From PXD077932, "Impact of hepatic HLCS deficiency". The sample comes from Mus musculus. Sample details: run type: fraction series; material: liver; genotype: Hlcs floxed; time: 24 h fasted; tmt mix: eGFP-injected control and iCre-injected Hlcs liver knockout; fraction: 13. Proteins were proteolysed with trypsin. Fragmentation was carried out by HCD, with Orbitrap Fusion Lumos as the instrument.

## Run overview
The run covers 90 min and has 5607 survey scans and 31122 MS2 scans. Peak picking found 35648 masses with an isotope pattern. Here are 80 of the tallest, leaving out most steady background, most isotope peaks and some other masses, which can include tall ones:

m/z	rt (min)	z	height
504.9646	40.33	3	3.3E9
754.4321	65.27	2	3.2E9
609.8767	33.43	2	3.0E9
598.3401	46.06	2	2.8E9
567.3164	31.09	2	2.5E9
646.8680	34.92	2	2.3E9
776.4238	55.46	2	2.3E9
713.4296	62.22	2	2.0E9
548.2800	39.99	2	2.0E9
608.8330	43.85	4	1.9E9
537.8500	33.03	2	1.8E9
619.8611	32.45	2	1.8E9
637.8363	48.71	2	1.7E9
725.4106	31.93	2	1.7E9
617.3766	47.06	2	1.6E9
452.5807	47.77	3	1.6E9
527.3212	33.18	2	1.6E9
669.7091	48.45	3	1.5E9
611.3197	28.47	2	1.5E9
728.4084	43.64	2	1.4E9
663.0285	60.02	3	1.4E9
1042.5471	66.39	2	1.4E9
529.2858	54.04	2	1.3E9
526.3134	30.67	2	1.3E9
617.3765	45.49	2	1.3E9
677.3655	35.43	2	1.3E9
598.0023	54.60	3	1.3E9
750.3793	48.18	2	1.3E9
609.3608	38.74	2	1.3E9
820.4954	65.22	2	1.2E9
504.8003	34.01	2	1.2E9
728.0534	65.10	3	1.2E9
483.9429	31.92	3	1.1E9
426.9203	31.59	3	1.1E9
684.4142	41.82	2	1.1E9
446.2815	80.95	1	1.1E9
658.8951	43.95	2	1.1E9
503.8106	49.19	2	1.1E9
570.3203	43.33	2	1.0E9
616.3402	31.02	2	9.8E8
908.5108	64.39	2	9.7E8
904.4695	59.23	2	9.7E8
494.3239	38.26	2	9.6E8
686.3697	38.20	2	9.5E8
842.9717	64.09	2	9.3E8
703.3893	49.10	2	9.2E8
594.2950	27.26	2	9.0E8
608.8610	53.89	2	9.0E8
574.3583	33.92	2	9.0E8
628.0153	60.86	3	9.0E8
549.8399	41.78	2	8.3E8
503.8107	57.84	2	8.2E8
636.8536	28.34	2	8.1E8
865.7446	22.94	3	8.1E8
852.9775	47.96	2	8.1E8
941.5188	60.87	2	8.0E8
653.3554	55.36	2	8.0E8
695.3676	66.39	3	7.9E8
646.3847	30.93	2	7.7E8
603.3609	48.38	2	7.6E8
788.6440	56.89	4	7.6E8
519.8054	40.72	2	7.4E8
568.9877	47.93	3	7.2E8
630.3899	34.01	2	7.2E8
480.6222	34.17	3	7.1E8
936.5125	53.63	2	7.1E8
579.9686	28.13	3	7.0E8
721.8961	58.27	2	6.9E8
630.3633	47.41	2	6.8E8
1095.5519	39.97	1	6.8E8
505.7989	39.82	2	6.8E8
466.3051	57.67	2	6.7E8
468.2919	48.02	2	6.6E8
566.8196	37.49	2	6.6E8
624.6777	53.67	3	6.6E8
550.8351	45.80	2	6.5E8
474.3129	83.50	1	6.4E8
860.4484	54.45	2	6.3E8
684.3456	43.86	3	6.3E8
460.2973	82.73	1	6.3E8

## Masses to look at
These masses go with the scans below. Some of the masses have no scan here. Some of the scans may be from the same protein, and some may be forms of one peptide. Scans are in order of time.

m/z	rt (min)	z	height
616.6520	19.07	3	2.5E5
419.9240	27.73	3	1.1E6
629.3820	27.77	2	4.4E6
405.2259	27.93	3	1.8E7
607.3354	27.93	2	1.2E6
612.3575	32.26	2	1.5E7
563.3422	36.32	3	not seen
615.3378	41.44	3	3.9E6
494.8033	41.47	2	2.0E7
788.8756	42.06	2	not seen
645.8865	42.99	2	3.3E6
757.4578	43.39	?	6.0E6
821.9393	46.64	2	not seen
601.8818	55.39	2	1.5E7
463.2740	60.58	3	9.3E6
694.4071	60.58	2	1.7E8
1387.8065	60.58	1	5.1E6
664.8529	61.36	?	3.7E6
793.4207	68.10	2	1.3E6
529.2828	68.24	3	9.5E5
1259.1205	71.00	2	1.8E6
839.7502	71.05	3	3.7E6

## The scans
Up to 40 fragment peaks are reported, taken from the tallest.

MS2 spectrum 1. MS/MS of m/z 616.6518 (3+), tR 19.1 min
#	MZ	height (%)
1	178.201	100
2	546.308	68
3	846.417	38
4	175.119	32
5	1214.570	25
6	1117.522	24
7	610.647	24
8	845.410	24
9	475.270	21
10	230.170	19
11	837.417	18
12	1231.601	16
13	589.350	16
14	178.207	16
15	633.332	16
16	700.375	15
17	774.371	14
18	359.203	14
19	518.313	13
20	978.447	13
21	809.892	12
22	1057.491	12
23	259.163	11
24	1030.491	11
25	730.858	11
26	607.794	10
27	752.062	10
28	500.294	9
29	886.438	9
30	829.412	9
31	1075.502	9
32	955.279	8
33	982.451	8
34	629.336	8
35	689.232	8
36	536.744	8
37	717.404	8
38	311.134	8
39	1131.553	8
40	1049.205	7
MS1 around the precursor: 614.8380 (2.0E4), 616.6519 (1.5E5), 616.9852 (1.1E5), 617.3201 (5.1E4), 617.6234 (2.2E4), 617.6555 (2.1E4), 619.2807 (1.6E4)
Assignment: [+229.1629]-ASSAAPSGSGEAESVRR [99%]
Fragment annotation: 546.308 = b(4); 175.119 = y(1); 1214.570 = y(12)-NH3; 1117.522 = y(11)-NH3; 610.647 = precursor-H2O³⁺; 475.270 = b(3); 230.170 = whole tag; 837.417 = b(16)²⁺; 1231.601 = y(12); 700.375 = y(6)-NH3; 774.371 = y(16)²⁺; 359.203 = y(6)²⁺; 518.313 = a(4); 259.163 = y(4)²⁺; 1030.491 = y(10)-NH3; 730.858 = y(15)²⁺; 607.794 = y(12)-NH3²⁺; 500.294 = y(4)-NH3; 886.438 = y(8)-NH3; 829.412 = y(7)-NH3; 629.336 = y(5)-NH3; 717.404 = y(6); 1131.553 = b(11)

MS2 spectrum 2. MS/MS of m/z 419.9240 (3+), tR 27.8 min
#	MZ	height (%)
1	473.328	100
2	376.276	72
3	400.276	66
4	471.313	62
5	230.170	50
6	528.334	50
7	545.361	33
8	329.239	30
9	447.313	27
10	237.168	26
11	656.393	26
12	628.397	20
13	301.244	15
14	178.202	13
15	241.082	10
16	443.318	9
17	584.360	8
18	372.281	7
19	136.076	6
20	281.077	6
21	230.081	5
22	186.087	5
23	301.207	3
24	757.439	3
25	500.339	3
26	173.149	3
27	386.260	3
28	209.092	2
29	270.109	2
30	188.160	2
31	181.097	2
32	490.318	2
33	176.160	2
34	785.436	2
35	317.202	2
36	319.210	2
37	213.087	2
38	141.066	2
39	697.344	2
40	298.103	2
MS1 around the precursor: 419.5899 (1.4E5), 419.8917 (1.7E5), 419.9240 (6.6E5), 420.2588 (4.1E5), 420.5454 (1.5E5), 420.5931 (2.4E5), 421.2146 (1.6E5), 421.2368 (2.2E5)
Assignment: [+229.1629]-VAAGQEPK[+229.1629] [99%]
Fragment annotation: 473.328 = y(2); 376.276 = y(1); 400.276 = b(2); 471.313 = b(3); 230.170 = whole tag; 528.334 = b(4); 329.239 = b(1); 237.168 = y(2)²⁺; 656.393 = b(5); 628.397 = a(5); 301.244 = a(1); 443.318 = a(3); 584.360 = y(3)-H2O; 372.281 = a(2); 186.087 = int. GQ; 757.439 = a(6); 500.339 = a(4); 785.436 = b(6)

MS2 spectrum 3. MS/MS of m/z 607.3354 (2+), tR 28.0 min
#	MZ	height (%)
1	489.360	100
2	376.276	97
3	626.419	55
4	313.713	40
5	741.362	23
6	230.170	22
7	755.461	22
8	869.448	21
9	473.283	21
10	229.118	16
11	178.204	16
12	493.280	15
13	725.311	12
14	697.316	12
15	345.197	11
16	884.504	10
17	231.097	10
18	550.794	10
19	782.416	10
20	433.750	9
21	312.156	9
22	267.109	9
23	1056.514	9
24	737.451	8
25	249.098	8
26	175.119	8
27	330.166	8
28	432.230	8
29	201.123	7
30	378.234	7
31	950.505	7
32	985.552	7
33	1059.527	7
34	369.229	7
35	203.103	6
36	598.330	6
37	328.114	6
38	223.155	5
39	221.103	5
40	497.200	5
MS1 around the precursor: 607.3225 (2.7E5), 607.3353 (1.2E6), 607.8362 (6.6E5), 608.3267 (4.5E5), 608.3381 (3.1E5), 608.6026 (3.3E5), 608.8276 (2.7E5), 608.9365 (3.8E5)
Assignment: LDTEEHLK[+229.1629] [99%]
Fragment annotation: 489.360 = y(2); 376.276 = y(1); 626.419 = y(3); 230.170 = whole tag; 755.461 = y(4); 229.118 = b(2); 493.280 = y(6)²⁺; 725.311 = b(6); 697.316 = a(6); 884.504 = y(5); 231.097 = int. TE; 550.794 = y(7)²⁺; 433.750 = y(5)-H2O²⁺; 312.156 = b(3)-H2O; 267.109 = int. EH; 737.451 = y(4)-H2O; 249.098 = int. EH-H2O; 330.166 = b(3); 201.123 = a(2); 378.234 = y(4)²⁺; 985.552 = y(6); 369.229 = y(4)-H2O²⁺; 203.103 = int. TE-CO; 598.330 = precursor-H2O²⁺; 497.200 = int. TEEH

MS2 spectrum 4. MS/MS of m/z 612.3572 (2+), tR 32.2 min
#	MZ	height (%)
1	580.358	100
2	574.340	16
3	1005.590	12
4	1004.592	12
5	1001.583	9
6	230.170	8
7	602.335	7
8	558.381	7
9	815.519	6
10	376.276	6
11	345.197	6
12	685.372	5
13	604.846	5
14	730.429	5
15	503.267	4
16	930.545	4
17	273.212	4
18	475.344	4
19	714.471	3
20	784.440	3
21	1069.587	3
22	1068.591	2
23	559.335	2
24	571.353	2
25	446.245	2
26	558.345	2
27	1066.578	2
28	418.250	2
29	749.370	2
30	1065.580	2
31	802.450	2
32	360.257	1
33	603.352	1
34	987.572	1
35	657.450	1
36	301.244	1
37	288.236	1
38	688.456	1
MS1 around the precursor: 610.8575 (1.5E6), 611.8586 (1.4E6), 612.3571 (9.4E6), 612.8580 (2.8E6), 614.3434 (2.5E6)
Assignment: [+229.1629]-DTGVM[+15.9949]VK[+229.1629] [90%]
Fragment annotation: 580.358 = precursor-CH4SO²⁺; 574.340 = a(4); 230.170 = whole tag; 602.335 = b(4); 558.381 = y(3)-CH4SO; 815.519 = y(6)-CH4SO; 376.276 = y(1); 345.197 = b(1); 685.372 = b(5)-CH4SO; 503.267 = b(3); 475.344 = y(2); 714.471 = y(5)-CH4SO; 784.440 = b(6)-CH4SO; 446.245 = b(2); 418.250 = a(2); 749.370 = b(5); 603.352 = precursor-H2O²⁺; 657.450 = y(4)-CH4SO

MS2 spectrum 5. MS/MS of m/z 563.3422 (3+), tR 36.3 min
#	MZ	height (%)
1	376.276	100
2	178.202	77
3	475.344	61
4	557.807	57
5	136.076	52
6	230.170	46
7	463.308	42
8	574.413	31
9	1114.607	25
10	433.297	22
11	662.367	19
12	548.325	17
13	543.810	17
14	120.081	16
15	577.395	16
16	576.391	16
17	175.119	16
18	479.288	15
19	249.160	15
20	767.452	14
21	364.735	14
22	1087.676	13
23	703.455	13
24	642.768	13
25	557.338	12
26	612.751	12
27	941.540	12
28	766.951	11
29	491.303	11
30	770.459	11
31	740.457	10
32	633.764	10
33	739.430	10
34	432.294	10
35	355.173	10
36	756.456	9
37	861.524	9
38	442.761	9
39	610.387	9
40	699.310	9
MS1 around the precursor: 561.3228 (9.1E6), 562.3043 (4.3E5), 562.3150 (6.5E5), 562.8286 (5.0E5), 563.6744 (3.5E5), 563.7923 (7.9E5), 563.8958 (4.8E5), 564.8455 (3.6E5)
Assignment: [+229.1629]-RIQEAGTEVVK[+229.1629] [99%]
Fragment annotation: 376.276 = y(1); 475.344 = y(2); 557.807 = b(8)²⁺; 230.170 = whole tag; 574.413 = y(3); 1114.607 = b(8); 703.455 = y(4); 557.338 = precursor-H2O³⁺; 739.430 = b(4)-NH3; 756.456 = b(4); 861.524 = y(6); 442.761 = b(6)²⁺; 610.387 = b(3)-NH3

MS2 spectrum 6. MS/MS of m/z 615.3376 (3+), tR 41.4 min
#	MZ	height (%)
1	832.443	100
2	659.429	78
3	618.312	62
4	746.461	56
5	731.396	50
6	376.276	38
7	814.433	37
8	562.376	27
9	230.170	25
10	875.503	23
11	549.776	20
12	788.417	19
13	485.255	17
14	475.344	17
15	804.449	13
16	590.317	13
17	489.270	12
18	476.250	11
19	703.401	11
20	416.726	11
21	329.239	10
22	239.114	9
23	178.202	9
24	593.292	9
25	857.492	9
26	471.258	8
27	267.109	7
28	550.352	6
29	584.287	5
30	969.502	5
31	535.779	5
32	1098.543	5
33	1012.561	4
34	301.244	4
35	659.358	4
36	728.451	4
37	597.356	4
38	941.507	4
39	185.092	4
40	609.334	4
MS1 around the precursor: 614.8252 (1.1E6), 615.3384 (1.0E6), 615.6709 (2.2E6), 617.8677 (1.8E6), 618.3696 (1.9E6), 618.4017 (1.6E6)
Assignment: [+229.1629]-VC[+57.0215]EITHESPSVK[+229.1629] [99%]
Fragment annotation: 832.443 = b(5); 659.429 = y(4); 618.312 = b(3); 746.461 = y(5); 731.396 = b(4); 376.276 = y(1); 814.433 = b(5)-H2O; 562.376 = y(3); 230.170 = whole tag; 875.503 = y(6); 549.776 = b(7)²⁺; 485.255 = b(6)²⁺; 475.344 = y(2); 804.449 = a(5); 590.317 = a(3); 489.270 = b(2); 476.250 = b(6)-H2O²⁺; 703.401 = a(4); 329.239 = b(1); 239.114 = int. TH; 593.292 = b(8)²⁺; 857.492 = y(6)-H2O; 471.258 = b(2)-H2O; 267.109 = int. HE; 584.287 = b(8)-H2O²⁺; 969.502 = b(6); 1098.543 = b(7); 1012.561 = y(7); 301.244 = a(1); 728.451 = y(5)-H2O; 941.507 = a(6); 185.092 = int. SP; 609.334 = precursor-H2O³⁺

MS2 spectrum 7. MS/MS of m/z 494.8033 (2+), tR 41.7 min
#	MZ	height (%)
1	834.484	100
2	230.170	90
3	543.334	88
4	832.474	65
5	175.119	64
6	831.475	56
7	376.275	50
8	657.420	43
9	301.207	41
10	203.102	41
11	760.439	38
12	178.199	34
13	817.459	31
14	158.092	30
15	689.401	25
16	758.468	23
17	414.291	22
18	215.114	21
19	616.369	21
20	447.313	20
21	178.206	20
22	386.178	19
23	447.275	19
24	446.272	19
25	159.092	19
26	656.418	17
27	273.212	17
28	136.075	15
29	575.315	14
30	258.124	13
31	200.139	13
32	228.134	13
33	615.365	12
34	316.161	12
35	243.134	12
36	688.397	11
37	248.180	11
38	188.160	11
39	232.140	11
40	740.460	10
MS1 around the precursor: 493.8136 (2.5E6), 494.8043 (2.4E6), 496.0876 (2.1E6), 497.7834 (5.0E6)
Assignment: [+229.1629]-ALELTGR [99%]
Fragment annotation: 230.170 = whole tag; 543.334 = b(3); 175.119 = y(1); 301.207 = b(1); 158.092 = y(1)-NH3; 414.291 = b(2); 215.114 = y(2)-NH3; 446.272 = y(4); 656.418 = b(4); 273.212 = a(1); 575.315 = y(5); 316.161 = y(3)-NH3; 688.397 = y(6); 232.140 = y(2)

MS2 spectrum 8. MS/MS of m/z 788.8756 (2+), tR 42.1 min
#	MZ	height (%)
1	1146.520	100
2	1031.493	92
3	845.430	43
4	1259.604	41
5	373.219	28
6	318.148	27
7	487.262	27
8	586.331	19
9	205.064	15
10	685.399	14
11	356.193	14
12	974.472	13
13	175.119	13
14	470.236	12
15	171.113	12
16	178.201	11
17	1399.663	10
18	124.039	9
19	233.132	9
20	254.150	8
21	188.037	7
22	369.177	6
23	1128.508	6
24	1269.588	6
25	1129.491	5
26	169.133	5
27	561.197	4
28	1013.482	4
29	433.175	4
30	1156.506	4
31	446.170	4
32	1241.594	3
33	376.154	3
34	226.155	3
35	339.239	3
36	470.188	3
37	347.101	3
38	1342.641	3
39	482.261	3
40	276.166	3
Assignment: IGM[+15.9949]IDGEC[+57.0215]VVNPTR [99%]
Fragment annotation: 1146.520 = y(10); 1031.493 = y(9); 845.430 = y(7); 1259.604 = y(11); 373.219 = y(3); 318.148 = b(3); 487.262 = y(4); 586.331 = y(5); 205.064 = int. GM[+15.9949]; 685.399 = y(6); 356.193 = y(3)-NH3; 974.472 = y(8); 175.119 = y(1); 470.236 = y(4)-NH3; 171.113 = b(2); 1399.663 = y(13)-CH4SO; 254.150 = b(3)-CH4SO; 1128.508 = y(10)-H2O; 1129.491 = y(10)-NH3; 1013.482 = y(9)-H2O; 433.175 = int. GM[+15.9949]ID; 446.170 = int. GEC[+57.0215]V; 1241.594 = y(11)-H2O; 376.154 = int. M[+15.9949]ID; 347.101 = int. GEC[+57.0215]; 1342.641 = y(12)-CH4SO; 482.261 = b(5)-CH4SO; 276.166 = y(2)

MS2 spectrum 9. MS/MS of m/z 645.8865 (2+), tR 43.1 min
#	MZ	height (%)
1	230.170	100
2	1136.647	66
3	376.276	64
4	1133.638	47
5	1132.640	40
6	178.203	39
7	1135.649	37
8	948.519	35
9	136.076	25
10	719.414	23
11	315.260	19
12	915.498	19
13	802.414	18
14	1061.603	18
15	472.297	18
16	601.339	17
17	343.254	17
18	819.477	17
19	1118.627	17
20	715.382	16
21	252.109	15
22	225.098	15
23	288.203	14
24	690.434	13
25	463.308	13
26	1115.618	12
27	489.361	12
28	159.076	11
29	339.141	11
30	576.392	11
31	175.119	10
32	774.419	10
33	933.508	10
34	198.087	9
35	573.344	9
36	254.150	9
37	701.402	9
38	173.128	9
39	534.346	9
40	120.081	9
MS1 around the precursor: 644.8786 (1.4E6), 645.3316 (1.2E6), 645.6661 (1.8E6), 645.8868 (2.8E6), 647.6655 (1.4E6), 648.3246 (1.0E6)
Assignment: [+229.1629]-IEENSLK[+229.1629] [99%]
Fragment annotation: 230.170 = whole tag; 376.276 = y(1); 948.519 = y(6); 315.260 = a(1); 915.498 = b(6); 802.414 = b(5); 472.297 = b(2); 601.339 = b(3); 343.254 = b(1); 819.477 = y(5); 715.382 = b(4); 690.434 = y(4); 489.361 = y(2); 576.392 = y(3); 774.419 = a(5); 573.344 = a(3)

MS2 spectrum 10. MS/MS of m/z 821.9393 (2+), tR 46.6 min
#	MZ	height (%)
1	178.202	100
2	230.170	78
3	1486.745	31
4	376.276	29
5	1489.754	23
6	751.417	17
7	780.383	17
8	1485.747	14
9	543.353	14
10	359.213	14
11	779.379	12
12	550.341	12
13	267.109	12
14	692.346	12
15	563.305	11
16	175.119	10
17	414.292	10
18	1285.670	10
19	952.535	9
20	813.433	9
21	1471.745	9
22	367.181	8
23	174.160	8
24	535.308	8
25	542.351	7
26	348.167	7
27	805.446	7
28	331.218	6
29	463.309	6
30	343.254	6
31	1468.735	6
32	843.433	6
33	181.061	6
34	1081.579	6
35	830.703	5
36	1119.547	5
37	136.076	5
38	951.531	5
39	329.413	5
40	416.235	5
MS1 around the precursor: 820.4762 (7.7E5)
Assignment: [+229.1629]-EGFESISNSSK[+229.1629] [99%]
Fragment annotation: 230.170 = whole tag; 376.276 = y(1); 751.417 = y(5); 359.213 = b(1); 779.379 = b(5); 550.341 = y(3); 692.346 = b(4); 563.305 = b(3); 813.433 = precursor-NH3²⁺; 535.308 = a(3); 331.218 = a(1); 463.309 = y(2); 951.531 = y(7); 416.235 = b(2)

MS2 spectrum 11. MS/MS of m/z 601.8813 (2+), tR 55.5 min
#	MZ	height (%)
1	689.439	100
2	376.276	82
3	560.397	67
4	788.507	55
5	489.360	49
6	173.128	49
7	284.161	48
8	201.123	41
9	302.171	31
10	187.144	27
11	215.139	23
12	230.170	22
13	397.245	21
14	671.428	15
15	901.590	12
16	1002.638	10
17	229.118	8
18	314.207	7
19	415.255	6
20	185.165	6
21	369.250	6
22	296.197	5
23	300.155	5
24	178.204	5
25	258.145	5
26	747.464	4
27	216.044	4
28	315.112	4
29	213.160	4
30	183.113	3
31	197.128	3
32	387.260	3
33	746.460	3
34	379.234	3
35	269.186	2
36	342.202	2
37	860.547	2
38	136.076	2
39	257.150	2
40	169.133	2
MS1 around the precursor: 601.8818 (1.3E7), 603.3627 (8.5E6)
Assignment: TVTLVEAIK[+229.1629] [99%]
Fragment annotation: 689.439 = y(4); 376.276 = y(1); 560.397 = y(3); 788.507 = y(5); 489.360 = y(2); 173.128 = a(2); 284.161 = b(3)-H2O; 201.123 = b(2); 302.171 = b(3); 187.144 = int. TL-CO; 215.139 = int. TL; 230.170 = whole tag; 397.245 = b(4)-H2O; 671.428 = y(4)-H2O; 901.590 = y(6); 1002.638 = y(7); 229.118 = int. VE; 314.207 = int. VTL; 415.255 = b(4); 185.165 = int. LV-CO; 296.197 = int. VTL-H2O; 300.155 = int. VEA; 213.160 = int. LV; 183.113 = b(2)-H2O; 197.128 = int. TL-H2O; 387.260 = a(4); 342.202 = int. LVE

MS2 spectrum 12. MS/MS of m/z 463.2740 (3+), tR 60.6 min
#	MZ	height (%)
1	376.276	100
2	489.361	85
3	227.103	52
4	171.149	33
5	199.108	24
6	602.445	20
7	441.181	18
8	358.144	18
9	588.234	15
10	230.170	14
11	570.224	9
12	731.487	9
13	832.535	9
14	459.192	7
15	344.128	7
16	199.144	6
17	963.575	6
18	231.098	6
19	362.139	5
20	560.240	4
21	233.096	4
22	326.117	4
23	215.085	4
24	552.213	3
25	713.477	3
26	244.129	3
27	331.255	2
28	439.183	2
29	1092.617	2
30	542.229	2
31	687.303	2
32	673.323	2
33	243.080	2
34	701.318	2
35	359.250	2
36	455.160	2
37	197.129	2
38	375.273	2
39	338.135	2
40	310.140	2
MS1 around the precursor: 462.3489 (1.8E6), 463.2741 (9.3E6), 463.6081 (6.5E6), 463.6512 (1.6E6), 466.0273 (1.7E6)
Assignment: VVPEMTEILK[+229.1629] [99%]
Fragment annotation: 376.276 = y(1); 489.361 = y(2); 227.103 = int. PE; 171.149 = a(2); 199.108 = int. PE-CO; 602.445 = y(3); 358.144 = int. PEM; 588.234 = int. PEMTE; 230.170 = whole tag; 731.487 = y(4); 832.535 = y(5); 459.192 = int. PEMT; 344.128 = int. EMT-H2O; 199.144 = b(2); 963.575 = y(6); 231.098 = int. TE; 362.139 = int. EMT; 233.096 = int. MT; 215.085 = int. MT-H2O; 713.477 = y(4)-H2O; 1092.617 = y(7); 701.318 = int. PEMTEI; 359.250 = y(1)-NH3; 197.129 = int. VP

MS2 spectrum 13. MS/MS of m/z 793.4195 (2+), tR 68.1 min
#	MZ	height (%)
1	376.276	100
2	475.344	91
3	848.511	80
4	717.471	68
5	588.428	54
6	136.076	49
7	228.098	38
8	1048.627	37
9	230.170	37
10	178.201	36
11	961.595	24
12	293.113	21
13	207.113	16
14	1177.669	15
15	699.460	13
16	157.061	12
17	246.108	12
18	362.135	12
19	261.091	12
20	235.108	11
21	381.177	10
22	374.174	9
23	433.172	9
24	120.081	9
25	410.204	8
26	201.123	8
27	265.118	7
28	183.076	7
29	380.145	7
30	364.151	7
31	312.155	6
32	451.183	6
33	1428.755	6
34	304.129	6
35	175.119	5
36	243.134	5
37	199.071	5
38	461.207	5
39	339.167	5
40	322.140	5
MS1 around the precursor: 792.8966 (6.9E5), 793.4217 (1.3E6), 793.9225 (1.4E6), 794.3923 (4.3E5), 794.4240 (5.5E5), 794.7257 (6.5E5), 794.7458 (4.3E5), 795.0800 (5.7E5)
Assignment: SSAYESLMEIVK[+229.1629] [99%]
Fragment annotation: 376.276 = y(1); 475.344 = y(2); 848.511 = y(5); 717.471 = y(4); 588.428 = y(3); 136.076 = imm(Y); 228.098 = b(3)-H2O; 1048.627 = y(7); 230.170 = whole tag; 961.595 = y(6); 293.113 = int. YE; 207.113 = int. AY-CO; 1177.669 = y(8); 699.460 = y(4)-H2O; 157.061 = b(2)-H2O; 246.108 = b(3); 362.135 = int. YES-H2O; 261.091 = int. ME; 235.108 = int. AY; 374.174 = int. LME; 201.123 = int. SL; 265.118 = int. YE-CO; 380.145 = int. YES; 364.151 = int. AYE; 451.183 = int. SAYE; 304.129 = int. SAY-H2O; 243.134 = int. EI; 461.207 = int. ESLM; 322.140 = int. SAY

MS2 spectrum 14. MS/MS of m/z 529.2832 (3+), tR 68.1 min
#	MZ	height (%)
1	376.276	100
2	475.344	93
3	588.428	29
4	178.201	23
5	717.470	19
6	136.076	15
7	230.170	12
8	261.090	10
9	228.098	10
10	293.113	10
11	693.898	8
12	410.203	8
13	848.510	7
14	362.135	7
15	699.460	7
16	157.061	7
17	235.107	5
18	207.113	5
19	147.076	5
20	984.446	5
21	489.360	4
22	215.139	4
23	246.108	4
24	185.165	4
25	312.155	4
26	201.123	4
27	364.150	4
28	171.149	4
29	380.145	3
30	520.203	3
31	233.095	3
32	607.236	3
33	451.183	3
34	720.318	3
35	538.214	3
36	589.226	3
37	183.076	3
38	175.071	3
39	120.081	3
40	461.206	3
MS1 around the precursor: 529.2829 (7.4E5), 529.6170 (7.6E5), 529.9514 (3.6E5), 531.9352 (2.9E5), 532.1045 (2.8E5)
Same neutral mass as scan 13, in a different charge state and at about the same time. The peaks in common include scan 13's b(3), y(1), y(2), y(3), y(4) and y(5).
Assignment: SSAYESLMEIVK[+229.1629] [99%]
Fragment annotation: 376.276 = y(1); 475.344 = y(2); 588.428 = y(3); 717.470 = y(4); 136.076 = imm(Y); 230.170 = whole tag; 261.090 = int. ME; 228.098 = b(3)-H2O; 293.113 = int. YE; 848.510 = y(5); 362.135 = int. YES-H2O; 699.460 = y(4)-H2O; 157.061 = b(2)-H2O; 235.107 = int. AY; 207.113 = int. AY-CO; 147.076 = a(2); 246.108 = b(3); 201.123 = int. SL; 364.150 = int. AYE; 380.145 = int. YES; 520.203 = b(5)-H2O; 233.095 = int. ME-CO; 607.236 = b(6)-H2O; 451.183 = int. SAYE; 720.318 = b(7)-H2O; 538.214 = b(5); 175.071 = b(2); 461.206 = int. ESLM

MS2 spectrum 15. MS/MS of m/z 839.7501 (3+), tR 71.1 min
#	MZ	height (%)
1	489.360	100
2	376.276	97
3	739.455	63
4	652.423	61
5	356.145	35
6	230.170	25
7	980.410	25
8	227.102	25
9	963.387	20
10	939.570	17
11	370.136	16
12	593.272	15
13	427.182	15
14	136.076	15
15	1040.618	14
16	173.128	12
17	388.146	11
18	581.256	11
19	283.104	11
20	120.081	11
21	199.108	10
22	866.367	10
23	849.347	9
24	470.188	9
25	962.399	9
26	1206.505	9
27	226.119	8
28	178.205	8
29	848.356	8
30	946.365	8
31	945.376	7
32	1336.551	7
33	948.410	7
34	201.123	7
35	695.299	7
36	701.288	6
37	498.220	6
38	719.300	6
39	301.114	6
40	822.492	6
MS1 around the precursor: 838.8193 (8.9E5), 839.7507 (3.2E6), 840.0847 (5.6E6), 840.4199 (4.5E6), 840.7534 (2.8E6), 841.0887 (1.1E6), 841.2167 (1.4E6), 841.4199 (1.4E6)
Assignment: EGNSPSFFNPEEAATVTSYLK[+229.1629] [99%]
Fragment annotation: 489.360 = y(2); 376.276 = y(1); 739.455 = y(4); 652.423 = y(3); 356.145 = int. PEE; 230.170 = whole tag; 980.410 = b(9); 227.102 = int. PE; 963.387 = b(9)-NH3; 939.570 = y(6); 370.136 = b(4)-H2O; 593.272 = int. PSFFN; 427.182 = int. PEEA; 136.076 = imm(Y); 1040.618 = y(7); 173.128 = int. TV-CO; 388.146 = b(4); 283.104 = b(3)-H2O; 120.081 = imm(F); 199.108 = int. PE-CO; 866.367 = b(8); 849.347 = b(8)-NH3; 470.188 = int. NPEE; 962.399 = b(9)-H2O; 1206.505 = b(11); 848.356 = b(8)-H2O; 201.123 = int. TV; 701.288 = b(7)-H2O; 498.220 = int. PEEAA; 719.300 = b(7); 301.114 = b(3); 822.492 = y(5)-H2O

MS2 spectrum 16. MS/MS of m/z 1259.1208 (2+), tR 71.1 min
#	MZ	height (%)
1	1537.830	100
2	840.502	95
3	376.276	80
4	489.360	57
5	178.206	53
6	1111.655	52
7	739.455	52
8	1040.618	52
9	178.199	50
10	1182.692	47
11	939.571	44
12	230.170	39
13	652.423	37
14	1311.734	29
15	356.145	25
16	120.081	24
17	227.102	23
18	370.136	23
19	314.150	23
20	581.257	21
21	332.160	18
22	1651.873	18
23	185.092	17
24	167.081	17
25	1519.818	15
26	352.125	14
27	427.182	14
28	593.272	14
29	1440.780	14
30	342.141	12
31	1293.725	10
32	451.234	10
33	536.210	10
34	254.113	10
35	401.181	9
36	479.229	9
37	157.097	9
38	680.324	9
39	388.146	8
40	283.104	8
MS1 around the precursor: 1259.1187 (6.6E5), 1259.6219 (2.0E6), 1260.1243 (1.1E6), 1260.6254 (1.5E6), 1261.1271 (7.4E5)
Same neutral mass as scan 15, at another charge and at about the same time. Recurring here: that scan's b(4), y(1), y(2), y(3), y(4), y(6) and y(7).
Assignment: EGNSPSFFNPEEAATVTSYLK[+229.1629] [99%]
Fragment annotation: 1537.830 = y(12); 840.502 = y(5); 376.276 = y(1); 489.360 = y(2); 1111.655 = y(8); 739.455 = y(4); 1040.618 = y(7); 1182.692 = y(9); 939.571 = y(6); 230.170 = whole tag; 652.423 = y(3); 1311.734 = y(10); 356.145 = int. PEE; 120.081 = imm(F); 227.102 = int. PE; 370.136 = b(4)-H2O; 314.150 = int. PSF-H2O; 332.160 = int. PSF; 1651.873 = y(13); 185.092 = int. SP; 167.081 = int. SP-H2O; 1519.818 = y(12)-H2O; 427.182 = int. PEEA; 593.272 = int. PSFFN; 1440.780 = y(11); 1293.725 = y(10)-H2O; 479.229 = int. PSFF; 157.097 = int. SP-CO; 388.146 = b(4); 283.104 = b(3)-H2O

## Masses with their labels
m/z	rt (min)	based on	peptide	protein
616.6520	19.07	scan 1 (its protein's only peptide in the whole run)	[+229.1629]-ASSAAPSGSGEAESVRR	Pank2 (rests on one peptide)
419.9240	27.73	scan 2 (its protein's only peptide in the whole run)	[+229.1629]-VAAGQEPK[+229.1629]	Hint3 (rests on one peptide)
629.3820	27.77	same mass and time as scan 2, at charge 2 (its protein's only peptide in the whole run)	[+229.1629]-VAAGQEPK[+229.1629]	Hint3 (rests on one peptide)
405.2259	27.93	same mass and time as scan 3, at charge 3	LDTEEHLK[+229.1629]	Pnpt1
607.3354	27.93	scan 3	LDTEEHLK[+229.1629]	Pnpt1
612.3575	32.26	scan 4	[+229.1629]-DTGVM[+15.9949]VK[+229.1629]	Pnpt1
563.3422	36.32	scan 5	[+229.1629]-RIQEAGTEVVK[+229.1629]	Mdh2
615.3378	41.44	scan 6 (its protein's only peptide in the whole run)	[+229.1629]-VC[+57.0215]EITHESPSVK[+229.1629]	Oxnad1 (rests on one peptide)
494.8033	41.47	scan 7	[+229.1629]-ALELTGR	Mov10
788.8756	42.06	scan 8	IGM[+15.9949]IDGEC[+57.0215]VVNPTR	Pnpt1
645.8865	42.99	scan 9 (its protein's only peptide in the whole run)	[+229.1629]-IEENSLK[+229.1629]	Chd4 (or a close relative) (rests on one peptide)
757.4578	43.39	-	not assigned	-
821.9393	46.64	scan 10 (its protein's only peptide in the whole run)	[+229.1629]-EGFESISNSSK[+229.1629]	Cog1 (rests on one peptide)
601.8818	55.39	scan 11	TVTLVEAIK[+229.1629]	Mov10
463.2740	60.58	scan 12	VVPEMTEILK[+229.1629]	Etfa
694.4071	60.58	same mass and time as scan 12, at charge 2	VVPEMTEILK[+229.1629]	Etfa
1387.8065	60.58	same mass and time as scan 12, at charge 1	VVPEMTEILK[+229.1629]	Etfa
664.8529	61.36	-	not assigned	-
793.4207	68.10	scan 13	SSAYESLMEIVK[+229.1629]	Kpnb1
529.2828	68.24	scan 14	SSAYESLMEIVK[+229.1629]	Kpnb1
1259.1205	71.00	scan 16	EGNSPSFFNPEEAATVTSYLK[+229.1629]	Mov10
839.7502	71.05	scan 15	EGNSPSFFNPEEAATVTSYLK[+229.1629]	Mov10

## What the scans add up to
- Scans 3, 4 and 8: 3 peptides of Polyribonucleotide nucleotidyltransferase 1, mitochondrial (Pnpt1, Q8K1R3). These scans cover residues 193-206, 318-325 and 691-697 of its 783 residues.
- Scans 7, 11, 15 and 16: 3 peptides of Putative helicase MOV-10 (Mov10, P23249). These scans cover residues 461-467, 532-540 and 789-809 of its 1004 residues.